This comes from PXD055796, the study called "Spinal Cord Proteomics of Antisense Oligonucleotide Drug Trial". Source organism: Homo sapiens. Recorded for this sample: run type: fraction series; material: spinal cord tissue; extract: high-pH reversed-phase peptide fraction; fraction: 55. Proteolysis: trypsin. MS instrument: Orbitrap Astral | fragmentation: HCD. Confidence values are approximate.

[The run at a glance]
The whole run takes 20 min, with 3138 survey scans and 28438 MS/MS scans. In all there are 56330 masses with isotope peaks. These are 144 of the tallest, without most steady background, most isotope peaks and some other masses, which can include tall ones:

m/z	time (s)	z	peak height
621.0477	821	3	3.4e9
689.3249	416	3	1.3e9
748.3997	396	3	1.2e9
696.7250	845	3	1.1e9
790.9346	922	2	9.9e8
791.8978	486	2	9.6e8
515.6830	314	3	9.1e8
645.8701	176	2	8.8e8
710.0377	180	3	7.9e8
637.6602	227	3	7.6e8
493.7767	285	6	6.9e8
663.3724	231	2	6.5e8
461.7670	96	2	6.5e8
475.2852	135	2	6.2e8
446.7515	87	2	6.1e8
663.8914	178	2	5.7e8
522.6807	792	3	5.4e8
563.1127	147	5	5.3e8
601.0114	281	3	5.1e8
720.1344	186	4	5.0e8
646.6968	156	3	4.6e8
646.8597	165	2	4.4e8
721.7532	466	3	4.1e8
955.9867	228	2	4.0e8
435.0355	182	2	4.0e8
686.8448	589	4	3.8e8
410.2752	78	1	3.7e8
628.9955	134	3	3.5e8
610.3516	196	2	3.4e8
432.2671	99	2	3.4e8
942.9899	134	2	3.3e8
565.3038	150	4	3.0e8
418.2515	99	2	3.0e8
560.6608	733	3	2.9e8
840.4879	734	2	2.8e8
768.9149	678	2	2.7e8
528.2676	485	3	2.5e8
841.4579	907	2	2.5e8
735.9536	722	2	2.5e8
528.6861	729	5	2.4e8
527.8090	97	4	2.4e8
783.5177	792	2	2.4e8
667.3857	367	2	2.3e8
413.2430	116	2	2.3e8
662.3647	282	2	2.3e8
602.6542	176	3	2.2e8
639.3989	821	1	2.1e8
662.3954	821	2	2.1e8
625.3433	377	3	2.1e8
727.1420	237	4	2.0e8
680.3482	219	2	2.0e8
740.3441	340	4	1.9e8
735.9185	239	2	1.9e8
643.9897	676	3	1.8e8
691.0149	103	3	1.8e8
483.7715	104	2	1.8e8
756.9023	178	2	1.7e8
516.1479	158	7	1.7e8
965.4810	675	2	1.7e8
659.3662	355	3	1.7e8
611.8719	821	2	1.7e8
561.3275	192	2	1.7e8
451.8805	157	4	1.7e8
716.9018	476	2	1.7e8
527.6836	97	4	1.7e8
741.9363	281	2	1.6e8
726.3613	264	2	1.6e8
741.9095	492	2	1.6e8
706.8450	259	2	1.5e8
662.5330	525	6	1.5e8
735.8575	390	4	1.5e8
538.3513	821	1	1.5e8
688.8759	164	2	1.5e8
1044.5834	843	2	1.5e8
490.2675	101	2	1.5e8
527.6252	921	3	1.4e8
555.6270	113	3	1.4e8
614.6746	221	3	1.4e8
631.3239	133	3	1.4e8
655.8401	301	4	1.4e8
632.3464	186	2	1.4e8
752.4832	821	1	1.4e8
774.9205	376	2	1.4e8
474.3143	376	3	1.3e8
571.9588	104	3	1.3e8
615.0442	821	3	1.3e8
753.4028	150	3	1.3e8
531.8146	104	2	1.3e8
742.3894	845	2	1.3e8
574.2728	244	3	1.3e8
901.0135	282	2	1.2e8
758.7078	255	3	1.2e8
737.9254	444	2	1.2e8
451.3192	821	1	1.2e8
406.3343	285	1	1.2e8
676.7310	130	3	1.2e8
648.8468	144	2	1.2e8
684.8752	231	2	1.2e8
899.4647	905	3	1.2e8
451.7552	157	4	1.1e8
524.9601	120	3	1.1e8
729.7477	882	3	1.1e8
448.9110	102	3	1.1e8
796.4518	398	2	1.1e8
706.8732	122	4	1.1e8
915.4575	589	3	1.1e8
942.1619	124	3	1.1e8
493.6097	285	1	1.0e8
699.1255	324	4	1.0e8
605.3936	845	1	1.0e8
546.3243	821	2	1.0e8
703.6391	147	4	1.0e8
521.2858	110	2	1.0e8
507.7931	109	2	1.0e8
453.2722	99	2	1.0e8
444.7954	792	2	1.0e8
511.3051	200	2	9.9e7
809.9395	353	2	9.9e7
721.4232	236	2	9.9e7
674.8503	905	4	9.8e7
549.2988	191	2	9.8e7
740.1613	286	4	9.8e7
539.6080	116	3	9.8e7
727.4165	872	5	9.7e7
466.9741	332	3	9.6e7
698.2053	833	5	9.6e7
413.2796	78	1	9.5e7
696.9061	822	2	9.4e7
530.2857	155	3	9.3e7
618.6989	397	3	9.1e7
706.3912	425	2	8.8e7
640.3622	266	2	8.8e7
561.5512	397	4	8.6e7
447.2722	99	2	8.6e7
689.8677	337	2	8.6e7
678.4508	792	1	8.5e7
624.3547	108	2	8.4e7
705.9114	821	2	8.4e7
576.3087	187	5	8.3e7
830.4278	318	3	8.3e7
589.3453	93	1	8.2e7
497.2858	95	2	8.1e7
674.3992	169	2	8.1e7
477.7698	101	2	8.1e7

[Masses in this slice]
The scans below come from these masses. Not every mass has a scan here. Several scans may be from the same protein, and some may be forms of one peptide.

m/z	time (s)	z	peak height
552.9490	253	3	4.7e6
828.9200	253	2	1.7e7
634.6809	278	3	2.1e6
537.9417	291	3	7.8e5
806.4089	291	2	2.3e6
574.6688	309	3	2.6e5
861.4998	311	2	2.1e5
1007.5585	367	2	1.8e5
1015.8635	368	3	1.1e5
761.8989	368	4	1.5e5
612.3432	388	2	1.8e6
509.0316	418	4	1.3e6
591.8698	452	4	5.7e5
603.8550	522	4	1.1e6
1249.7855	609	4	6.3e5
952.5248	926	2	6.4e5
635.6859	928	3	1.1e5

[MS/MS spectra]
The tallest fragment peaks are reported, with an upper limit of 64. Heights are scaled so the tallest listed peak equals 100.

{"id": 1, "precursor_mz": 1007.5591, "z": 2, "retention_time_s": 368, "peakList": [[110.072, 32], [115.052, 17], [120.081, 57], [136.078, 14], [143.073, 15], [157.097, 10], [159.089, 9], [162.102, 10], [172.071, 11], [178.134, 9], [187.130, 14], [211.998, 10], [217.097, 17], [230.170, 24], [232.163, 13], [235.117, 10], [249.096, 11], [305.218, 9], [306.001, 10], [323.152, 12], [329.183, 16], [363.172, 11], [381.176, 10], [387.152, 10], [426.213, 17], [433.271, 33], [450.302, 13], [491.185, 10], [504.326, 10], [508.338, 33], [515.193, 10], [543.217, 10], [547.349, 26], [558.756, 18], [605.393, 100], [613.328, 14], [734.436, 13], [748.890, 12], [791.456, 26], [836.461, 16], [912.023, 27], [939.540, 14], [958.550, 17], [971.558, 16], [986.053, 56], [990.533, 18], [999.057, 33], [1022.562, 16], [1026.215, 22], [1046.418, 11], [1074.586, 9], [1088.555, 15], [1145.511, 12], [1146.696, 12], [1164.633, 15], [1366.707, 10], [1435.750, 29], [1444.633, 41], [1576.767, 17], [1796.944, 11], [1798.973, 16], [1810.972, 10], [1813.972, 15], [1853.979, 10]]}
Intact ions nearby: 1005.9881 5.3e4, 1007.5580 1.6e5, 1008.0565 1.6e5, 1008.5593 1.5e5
Proposed sequence: [TMTpro]-Q[Deamidated]RDYILEGEPGK[TMTpro] [doubtful]; else [TMTpro]-QRDYILEGEPGK[TMTpro] with an M+1 precursor [doubtful]
Either deamidation, or the instrument picked a heavier isotope.
Identified fragments for the leading candidate:
| m/z | ion |
|---|---|
| 605.393 | y3 |
| 508.338 | y2 |
| 999.057 | precursor-NH3++ |
| 791.456 | y5 |
| 136.078 | Imm-Y |
| 734.436 | y4 |

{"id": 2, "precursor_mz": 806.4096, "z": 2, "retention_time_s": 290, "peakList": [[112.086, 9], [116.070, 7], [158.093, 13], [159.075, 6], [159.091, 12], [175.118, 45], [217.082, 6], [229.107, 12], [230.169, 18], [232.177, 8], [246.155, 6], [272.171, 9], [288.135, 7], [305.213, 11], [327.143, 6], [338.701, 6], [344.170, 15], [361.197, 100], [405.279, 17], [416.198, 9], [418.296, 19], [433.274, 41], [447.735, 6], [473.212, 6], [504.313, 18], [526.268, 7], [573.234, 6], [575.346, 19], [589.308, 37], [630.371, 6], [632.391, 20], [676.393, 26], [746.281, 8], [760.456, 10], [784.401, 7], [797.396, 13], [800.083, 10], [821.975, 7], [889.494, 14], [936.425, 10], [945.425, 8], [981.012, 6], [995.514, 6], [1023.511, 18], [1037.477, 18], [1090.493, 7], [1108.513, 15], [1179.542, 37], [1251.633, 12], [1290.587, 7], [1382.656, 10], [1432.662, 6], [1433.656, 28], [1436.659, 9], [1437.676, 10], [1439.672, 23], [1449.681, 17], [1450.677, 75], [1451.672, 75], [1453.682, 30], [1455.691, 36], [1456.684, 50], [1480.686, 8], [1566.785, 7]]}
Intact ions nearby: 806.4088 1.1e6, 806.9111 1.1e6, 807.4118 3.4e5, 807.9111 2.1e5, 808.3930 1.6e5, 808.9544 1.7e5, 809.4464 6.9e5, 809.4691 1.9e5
Proposed sequence: [TMTpro]-QAATMSEVEWR [confident]
Identified fragments:
| m/z | ion |
|---|---|
| 361.197 | y2 |
| 175.118 | y1 |
| 433.274 | b1 |
| 1179.542 | y10 |
| 589.308 | y4 |
| 676.393 | b4 |
| 575.346 | b3 |
| 1037.477 | y8 |
| 1023.511 | b7 |
| 504.313 | b2 |
| 405.279 | a1 |
| 344.170 | y2-NH3 |
| 1108.513 | y9 |
| 797.396 | precursor-H2O++ |
| 158.093 | y1-NH3 |
| 159.091 | Imm-W |
| 1251.633 | b9 |
| 305.213 | cleaved tag |
| 1437.676 | b10 |
| 936.425 | y7 |
| 112.086 | Imm-R-NH3 |
| 1090.493 | y9-H2O |
| 995.514 | a7 |
| 473.212 | y3-NH3 |
| 217.082 | int. SE |

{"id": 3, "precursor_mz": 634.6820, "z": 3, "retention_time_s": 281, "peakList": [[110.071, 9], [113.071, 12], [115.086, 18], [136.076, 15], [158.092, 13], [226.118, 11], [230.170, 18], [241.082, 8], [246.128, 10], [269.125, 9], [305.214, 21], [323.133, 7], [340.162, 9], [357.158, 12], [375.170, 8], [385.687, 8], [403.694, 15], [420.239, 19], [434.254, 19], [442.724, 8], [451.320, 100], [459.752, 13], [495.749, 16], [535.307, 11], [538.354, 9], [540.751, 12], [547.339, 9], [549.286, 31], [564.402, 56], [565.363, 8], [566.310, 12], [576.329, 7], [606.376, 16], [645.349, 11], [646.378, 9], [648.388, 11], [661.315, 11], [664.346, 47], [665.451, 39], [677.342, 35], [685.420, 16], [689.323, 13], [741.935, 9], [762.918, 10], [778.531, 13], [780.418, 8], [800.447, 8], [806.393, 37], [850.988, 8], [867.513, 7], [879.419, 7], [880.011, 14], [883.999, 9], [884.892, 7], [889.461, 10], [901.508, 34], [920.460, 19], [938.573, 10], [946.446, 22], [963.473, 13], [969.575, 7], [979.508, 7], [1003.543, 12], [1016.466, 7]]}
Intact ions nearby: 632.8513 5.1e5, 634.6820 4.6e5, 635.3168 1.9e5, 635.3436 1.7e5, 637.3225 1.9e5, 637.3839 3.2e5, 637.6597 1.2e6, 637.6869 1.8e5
Proposed sequence: [TMTpro]-DEQ[Deamidated]ERC[Carbamidomethyl]ITIK[TMTpro] with an M+1 precursor [fairly confident]
Identified fragments:
| m/z | ion |
|---|---|
| 451.320 | y1 |
| 564.402 | y2 |
| 665.451 | y3 |
| 549.286 | b2 |
| 946.446 | b5-NH3 |
| 305.214 | cleaved tag |
| 420.239 | b1 |
| 963.473 | b5 |
| 778.531 | y4 |
| 357.158 | int. C[Carbamidomethyl]IT-H2O |
| 938.573 | y5 |
| 375.170 | int. C[Carbamidomethyl]IT |

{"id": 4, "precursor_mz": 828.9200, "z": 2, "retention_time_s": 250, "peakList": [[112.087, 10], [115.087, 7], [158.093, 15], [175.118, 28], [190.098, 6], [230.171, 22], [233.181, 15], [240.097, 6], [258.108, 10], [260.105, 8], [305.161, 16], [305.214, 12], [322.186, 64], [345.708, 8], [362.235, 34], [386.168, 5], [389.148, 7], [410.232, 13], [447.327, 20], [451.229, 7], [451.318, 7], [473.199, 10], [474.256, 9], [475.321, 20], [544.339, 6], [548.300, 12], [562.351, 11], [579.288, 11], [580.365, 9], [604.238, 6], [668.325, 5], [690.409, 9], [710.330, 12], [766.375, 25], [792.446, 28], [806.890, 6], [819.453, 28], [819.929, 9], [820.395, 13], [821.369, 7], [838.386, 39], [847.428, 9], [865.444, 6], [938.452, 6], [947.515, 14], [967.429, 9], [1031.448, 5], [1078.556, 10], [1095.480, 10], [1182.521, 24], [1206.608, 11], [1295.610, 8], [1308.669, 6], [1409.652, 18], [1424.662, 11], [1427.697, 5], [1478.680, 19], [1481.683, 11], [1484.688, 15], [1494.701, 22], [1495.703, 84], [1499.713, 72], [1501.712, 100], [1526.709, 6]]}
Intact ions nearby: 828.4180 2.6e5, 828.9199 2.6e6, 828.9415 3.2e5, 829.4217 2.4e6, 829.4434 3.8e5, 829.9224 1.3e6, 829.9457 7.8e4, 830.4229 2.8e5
Proposed sequence: [TMTpro]-GISQEQMQEFR [confident]
Identified fragments:
| m/z | ion |
|---|---|
| 322.186 | y2 |
| 838.386 | y6 |
| 362.235 | b1 |
| 175.118 | y1 |
| 819.453 | b5 |
| 1182.521 | y9 |
| 475.321 | b2 |
| 447.327 | a2 |
| 305.161 | y2-NH3 |
| 158.093 | y1-NH3 |
| 947.515 | b6 |
| 710.330 | y5 |
| 305.214 | cleaved tag |
| 562.351 | b3 |
| 579.288 | y4 |
| 1206.608 | b8 |
| 1095.480 | y8 |
| 258.108 | int. QE |
| 473.199 | int. SQEQ |
| 1078.556 | b7 |
| 112.087 | Imm-R-NH3 |
| 690.409 | b4 |
| 967.429 | y7 |
| 260.105 | int. QM |
| 1295.610 | y10 |
| 451.229 | y3 |
| 389.148 | int. EQM |
| 240.097 | int. QE-H2O |
| 544.339 | b3-H2O |
| 386.168 | int. QEQ |
Further peaks fit a co-eluting peptide: [TMTpro]-GADMSVPDEK[TMTpro] (2+, m/z 828.94): y1 451.318, b3 548.300, y2 580.365, b5 766.375, y4 792.446, b6 865.444

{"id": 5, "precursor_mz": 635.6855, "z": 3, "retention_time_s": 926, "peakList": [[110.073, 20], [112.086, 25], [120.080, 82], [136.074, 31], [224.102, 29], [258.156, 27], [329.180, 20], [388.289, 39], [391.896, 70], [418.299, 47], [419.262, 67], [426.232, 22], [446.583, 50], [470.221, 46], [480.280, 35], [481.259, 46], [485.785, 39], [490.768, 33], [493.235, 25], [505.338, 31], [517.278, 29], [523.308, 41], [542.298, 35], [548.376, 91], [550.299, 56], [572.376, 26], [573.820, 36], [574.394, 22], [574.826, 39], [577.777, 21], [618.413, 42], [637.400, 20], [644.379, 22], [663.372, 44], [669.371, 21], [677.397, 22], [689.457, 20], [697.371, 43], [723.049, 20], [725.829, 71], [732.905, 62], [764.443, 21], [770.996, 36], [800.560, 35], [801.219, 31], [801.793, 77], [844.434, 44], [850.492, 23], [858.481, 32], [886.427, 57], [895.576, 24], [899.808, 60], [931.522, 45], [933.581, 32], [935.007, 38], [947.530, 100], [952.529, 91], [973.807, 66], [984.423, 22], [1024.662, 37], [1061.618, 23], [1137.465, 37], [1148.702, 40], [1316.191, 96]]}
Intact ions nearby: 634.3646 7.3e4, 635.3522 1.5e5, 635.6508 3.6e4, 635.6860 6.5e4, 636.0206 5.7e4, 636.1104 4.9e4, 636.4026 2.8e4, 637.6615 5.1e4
Proposed sequence: [TMTpro]-NMFFIPSGLAVFTR with an M+1 precursor [leaning]
Identified fragments:
| m/z | ion |
|---|---|
| 947.530 | y9 |
| 952.529 | precursor++ |
| 120.080 | Imm-F |
| 419.262 | b1 |
| 550.299 | b2 |
| 844.434 | b4 |
| 697.371 | b3 |
| 258.156 | y2-H2O |
| 112.086 | Imm-R-NH3 |
| 850.492 | y8 |
| 669.371 | a3 |

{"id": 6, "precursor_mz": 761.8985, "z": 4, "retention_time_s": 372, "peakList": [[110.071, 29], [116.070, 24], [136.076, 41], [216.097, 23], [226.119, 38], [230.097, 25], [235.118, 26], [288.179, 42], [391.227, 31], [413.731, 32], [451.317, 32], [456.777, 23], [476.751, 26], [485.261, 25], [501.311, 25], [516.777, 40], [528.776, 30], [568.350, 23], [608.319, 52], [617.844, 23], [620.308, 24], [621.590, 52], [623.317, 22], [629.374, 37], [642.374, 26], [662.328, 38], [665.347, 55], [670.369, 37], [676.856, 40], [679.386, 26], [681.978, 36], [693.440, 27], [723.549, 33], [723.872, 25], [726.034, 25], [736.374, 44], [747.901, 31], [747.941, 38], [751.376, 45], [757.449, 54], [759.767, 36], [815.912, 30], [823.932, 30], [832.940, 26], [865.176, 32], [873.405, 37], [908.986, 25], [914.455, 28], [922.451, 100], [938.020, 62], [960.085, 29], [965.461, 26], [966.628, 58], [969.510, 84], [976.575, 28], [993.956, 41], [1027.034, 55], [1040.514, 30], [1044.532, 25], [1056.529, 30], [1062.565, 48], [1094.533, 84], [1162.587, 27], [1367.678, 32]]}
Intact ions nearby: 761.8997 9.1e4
Proposed sequence: [TMTpro]-DSTGAADPPQPHIVGIQSPDQQAALAR [fairly confident]
Identified fragments:
| m/z | ion |
|---|---|
| 922.451 | b7 |
| 969.510 | y9 |
| 665.347 | b4 |
| 608.319 | b3 |
| 736.374 | b5 |
| 629.374 | y6 |
| 670.369 | int. PPQPHI |
| 528.776 | y10++ |
| 1056.529 | y10 |
| 110.071 | Imm-H |
| 476.751 | y9-NH3++ |
| 501.311 | y5 |
| 485.261 | y9++ |

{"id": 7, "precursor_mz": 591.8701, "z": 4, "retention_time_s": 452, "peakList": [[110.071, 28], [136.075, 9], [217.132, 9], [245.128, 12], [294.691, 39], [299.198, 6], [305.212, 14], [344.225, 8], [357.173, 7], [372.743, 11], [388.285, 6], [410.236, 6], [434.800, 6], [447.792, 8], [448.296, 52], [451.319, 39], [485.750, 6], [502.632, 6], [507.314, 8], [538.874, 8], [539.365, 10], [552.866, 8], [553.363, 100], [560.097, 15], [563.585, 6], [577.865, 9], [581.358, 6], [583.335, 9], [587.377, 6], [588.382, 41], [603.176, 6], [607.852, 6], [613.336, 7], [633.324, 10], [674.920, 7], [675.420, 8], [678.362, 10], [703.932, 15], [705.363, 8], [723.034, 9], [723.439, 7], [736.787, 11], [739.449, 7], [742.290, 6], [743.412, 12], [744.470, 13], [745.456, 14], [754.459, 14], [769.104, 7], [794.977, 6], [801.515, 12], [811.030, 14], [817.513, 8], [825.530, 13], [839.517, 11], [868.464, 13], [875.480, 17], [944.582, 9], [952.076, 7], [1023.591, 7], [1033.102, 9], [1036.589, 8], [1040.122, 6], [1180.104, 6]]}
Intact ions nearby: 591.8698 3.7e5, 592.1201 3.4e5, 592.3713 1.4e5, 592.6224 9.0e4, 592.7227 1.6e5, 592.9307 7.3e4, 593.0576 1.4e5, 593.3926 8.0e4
Proposed sequence: [TMTpro]-TGK[TMTpro]PLPFGTLGVHK[TMTpro] [confident]
Identified fragments:
| m/z | ion |
|---|---|
| 553.363 | b5++ |
| 448.296 | b3++ |
| 588.382 | y2 |
| 294.691 | y2++ |
| 451.319 | y1 |
| 110.071 | Imm-H |
| 703.932 | b8++ |
| 754.459 | b9++ |
| 305.212 | cleaved tag |
| 745.456 | b9-H2O++ |
| 744.470 | y4 |
| 245.128 | int. PF |
| 839.517 | b11++ |
| 372.743 | y4++ |
| 217.132 | int. PF-CO |
| 344.225 | y3++ |
| 675.420 | b7++ |
| 613.336 | int. PLPFGT |
| 587.377 | precursor-H2O++++ |

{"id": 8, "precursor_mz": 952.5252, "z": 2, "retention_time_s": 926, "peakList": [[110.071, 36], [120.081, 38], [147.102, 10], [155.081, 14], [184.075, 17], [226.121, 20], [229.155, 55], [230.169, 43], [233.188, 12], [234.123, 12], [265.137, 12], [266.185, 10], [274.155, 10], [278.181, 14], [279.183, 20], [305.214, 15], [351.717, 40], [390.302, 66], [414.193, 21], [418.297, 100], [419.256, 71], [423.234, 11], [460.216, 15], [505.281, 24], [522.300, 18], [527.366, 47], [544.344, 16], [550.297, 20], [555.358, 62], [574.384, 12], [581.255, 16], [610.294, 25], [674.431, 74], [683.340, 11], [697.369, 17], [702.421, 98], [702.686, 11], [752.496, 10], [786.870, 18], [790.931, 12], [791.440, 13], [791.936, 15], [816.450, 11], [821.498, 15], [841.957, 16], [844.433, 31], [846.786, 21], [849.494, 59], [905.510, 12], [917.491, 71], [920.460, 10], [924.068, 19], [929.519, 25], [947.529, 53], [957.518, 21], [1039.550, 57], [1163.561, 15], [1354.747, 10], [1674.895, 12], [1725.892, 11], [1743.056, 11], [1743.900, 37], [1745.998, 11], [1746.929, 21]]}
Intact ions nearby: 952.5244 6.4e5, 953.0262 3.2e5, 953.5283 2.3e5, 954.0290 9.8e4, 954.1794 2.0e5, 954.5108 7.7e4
Proposed sequence: [TMTpro]-NMFFIPSGLAVFTR [confident]
Identified fragments:
| m/z | ion |
|---|---|
| 419.256 | b1 |
| 947.529 | y9 |
| 120.081 | Imm-F |
| 844.433 | b4 |
| 929.519 | y9-H2O |
| 505.281 | y4-NH3 |
| 957.518 | b5 |
| 550.297 | b2 |
| 522.300 | y4 |
| 697.369 | b3 |
| 305.214 | cleaved tag |
| 423.234 | y3 |
| 1354.747 | y12 |

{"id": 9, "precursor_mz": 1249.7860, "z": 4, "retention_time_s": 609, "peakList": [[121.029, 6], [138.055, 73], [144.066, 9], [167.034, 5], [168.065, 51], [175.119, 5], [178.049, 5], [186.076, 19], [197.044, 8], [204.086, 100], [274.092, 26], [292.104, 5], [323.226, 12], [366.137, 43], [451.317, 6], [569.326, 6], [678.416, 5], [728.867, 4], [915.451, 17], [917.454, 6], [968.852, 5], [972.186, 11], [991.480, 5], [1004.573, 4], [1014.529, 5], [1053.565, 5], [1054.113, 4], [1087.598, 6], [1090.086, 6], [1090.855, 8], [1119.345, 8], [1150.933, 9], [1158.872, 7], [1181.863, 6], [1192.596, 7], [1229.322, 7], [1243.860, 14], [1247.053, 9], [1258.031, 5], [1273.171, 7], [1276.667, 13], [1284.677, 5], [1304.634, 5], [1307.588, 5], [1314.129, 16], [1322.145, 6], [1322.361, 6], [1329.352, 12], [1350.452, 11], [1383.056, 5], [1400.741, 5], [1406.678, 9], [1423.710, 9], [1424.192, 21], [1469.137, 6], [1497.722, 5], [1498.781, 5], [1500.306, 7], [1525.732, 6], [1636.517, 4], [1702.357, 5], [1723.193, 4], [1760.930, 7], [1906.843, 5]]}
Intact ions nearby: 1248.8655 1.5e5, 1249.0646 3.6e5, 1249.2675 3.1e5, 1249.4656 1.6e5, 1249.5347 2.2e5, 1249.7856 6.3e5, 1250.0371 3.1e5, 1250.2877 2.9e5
Proposed sequence: no reliable match

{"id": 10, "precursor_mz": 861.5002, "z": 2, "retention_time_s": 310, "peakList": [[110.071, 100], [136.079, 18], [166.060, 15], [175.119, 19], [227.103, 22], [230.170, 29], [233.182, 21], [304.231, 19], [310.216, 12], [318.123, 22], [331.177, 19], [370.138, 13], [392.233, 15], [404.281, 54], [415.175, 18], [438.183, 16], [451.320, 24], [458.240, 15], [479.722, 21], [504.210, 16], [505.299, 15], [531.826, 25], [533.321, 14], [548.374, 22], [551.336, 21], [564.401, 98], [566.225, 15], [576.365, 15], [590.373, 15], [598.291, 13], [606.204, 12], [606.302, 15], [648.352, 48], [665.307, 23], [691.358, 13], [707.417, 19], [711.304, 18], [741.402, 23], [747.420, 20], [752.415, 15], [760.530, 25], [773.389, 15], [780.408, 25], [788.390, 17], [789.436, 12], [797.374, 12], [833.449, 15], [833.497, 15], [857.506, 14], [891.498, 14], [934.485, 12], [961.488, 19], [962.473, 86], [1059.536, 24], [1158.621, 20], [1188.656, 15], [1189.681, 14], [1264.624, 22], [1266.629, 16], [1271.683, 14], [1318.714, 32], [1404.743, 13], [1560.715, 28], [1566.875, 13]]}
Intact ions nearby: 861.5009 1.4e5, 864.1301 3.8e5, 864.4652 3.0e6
Proposed sequence: [TMTpro]-VEN[Deamidated]GQEPVIK[TMTpro] [confident]
Identified fragments:
| m/z | ion |
|---|---|
| 564.401 | y2 |
| 962.473 | b6 |
| 404.281 | b1 |
| 648.352 | b3 |
| 1318.714 | y9 |
| 760.530 | y4 |
| 451.320 | y1 |
| 1059.536 | b7 |
| 1189.681 | y8 |
| 1271.683 | b9 |
| 533.321 | b2 |
| 934.485 | a6 |

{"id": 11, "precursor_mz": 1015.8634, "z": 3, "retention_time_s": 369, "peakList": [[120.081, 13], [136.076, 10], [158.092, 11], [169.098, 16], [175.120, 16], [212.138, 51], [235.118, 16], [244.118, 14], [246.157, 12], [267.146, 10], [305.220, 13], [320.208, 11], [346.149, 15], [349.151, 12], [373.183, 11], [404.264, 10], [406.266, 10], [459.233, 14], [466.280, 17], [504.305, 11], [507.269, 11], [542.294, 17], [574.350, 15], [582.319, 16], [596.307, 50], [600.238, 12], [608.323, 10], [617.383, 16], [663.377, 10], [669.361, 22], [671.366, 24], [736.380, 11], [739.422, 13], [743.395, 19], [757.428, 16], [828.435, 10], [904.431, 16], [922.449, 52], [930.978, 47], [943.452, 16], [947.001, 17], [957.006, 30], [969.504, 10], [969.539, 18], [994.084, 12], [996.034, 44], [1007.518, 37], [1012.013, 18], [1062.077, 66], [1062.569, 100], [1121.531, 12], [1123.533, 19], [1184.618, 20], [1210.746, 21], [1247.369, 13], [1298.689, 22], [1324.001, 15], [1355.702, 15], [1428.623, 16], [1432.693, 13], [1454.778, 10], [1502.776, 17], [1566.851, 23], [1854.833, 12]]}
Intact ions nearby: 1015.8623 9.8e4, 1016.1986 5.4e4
Proposed sequence: [TMTpro]-DSTGAADPPQPHIVGIQSPDQQAALAR with an M+1 precursor [fairly confident]
Identified fragments:
| m/z | ion |
|---|---|
| 1062.569 | y20++ isotope |
| 1062.077 | y20++ |
| 922.449 | b7 |
| 930.978 | b16++ |
| 1566.851 | y15 |
| 1184.618 | y11 |
| 904.431 | b7-H2O |
| 175.120 | y1 |
| 617.383 | int. PHIVGI |
| 757.428 | y7 |
| 246.157 | y2 |
| 158.092 | y1-NH3 |
| 507.269 | b2 |
| 736.380 | b5 |
| 608.323 | b3 |
| 969.504 | y9 |

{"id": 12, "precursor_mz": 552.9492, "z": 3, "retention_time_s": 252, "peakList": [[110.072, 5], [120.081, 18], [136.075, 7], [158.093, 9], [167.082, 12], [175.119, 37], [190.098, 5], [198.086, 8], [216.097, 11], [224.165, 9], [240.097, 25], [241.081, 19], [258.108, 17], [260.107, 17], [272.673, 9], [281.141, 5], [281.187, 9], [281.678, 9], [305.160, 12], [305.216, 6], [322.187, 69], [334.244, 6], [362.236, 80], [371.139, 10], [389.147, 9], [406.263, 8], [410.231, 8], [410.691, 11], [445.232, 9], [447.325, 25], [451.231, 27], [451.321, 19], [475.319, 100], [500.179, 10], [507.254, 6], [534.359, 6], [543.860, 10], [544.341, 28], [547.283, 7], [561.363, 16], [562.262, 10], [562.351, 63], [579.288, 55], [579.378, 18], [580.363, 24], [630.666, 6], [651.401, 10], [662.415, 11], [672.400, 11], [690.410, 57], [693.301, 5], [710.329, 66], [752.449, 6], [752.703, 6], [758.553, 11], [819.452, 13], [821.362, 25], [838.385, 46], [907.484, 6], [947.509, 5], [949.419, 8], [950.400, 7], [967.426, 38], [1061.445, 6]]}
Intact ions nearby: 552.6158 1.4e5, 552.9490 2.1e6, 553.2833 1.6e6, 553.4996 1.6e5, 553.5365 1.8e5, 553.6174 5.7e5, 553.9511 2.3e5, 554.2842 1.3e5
The same neutral mass as scan 4, in a different charge state and at about the same time. Recurring here: scan 4's b6, y1, y2, y3, y4, y5, y6 and y7.
Proposed sequence: [TMTpro]-GISQEQMQEFR [confident]
Identified fragments:
| m/z | ion |
|---|---|
| 475.319 | b2 |
| 362.236 | b1 |
| 322.187 | y2 |
| 710.329 | y5 |
| 562.351 | b3 |
| 690.410 | b4 |
| 579.288 | y4 |
| 838.385 | y6 |
| 967.426 | y7 |
| 175.119 | y1 |
| 544.341 | b3-H2O |
| 451.231 | y3 |
| 447.325 | a2 |
| 821.362 | y6-NH3 |
| 240.097 | int. QE-H2O |
| 120.081 | Imm-F |
| 258.108 | int. QE |
| 260.107 | int. QM |
| 819.452 | b5 |
| 305.160 | y2-NH3 |
| 410.691 | y6-H2O++ |
| 662.415 | a4 |
| 216.097 | int. SQ |
| 672.400 | b4-H2O |
| 562.262 | y4-NH3 |
| 371.139 | int. EQM-H2O |
| 158.093 | y1-NH3 |
| 389.147 | int. EQM |
| 949.419 | y7-H2O |
| 198.086 | int. SQ-H2O |
| 950.400 | y7-NH3 |
| 334.244 | a1 |
| 305.216 | cleaved tag |
| 534.359 | a3 |
| 281.141 | y4-H2O++ |
| 693.301 | y5-NH3 |
| 947.509 | b6 |

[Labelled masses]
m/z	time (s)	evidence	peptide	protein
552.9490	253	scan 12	[TMTpro]-GISQEQMQEFR	ACTN4
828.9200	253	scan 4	[TMTpro]-GISQEQMQEFR	ACTN4
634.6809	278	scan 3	[TMTpro]-DEQ[Deamidated]ERC[Carbamidomethyl]ITIK[TMTpro] with an M+1 precursor	EEF2
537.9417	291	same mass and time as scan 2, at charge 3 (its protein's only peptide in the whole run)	[TMTpro]-QAATMSEVEWR	SRP68 (rests on one peptide)
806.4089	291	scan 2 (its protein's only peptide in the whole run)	[TMTpro]-QAATMSEVEWR	SRP68 (rests on one peptide)
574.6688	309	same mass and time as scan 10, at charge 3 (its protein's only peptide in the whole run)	[TMTpro]-VEN[Deamidated]GQEPVIK[TMTpro]	ADAR (rests on one peptide)
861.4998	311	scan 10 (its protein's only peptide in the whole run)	[TMTpro]-VEN[Deamidated]GQEPVIK[TMTpro]	ADAR (rests on one peptide)
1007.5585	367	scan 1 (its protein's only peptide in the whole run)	[TMTpro]-Q[Deamidated]RDYILEGEPGK[TMTpro] (only a guess)	SRP68, if the peptide is right (rests on one peptide)
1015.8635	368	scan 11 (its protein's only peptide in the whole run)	[TMTpro]-DSTGAADPPQPHIVGIQSPDQQAALAR with an M+1 precursor	ECSIT (rests on one peptide)
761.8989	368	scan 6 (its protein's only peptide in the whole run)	[TMTpro]-DSTGAADPPQPHIVGIQSPDQQAALAR	ECSIT (rests on one peptide)
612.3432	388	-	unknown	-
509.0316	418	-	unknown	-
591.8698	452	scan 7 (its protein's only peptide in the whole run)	[TMTpro]-TGK[TMTpro]PLPFGTLGVHK[TMTpro]	LIG3 (rests on one peptide)
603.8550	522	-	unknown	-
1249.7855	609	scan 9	unknown	-
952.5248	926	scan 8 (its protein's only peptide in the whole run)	[TMTpro]-NMFFIPSGLAVFTR	FAM120B (rests on one peptide)
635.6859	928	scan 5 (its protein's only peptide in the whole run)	[TMTpro]-NMFFIPSGLAVFTR with an M+1 precursor (uncertain)	FAM120B, if the peptide is right (rests on one peptide)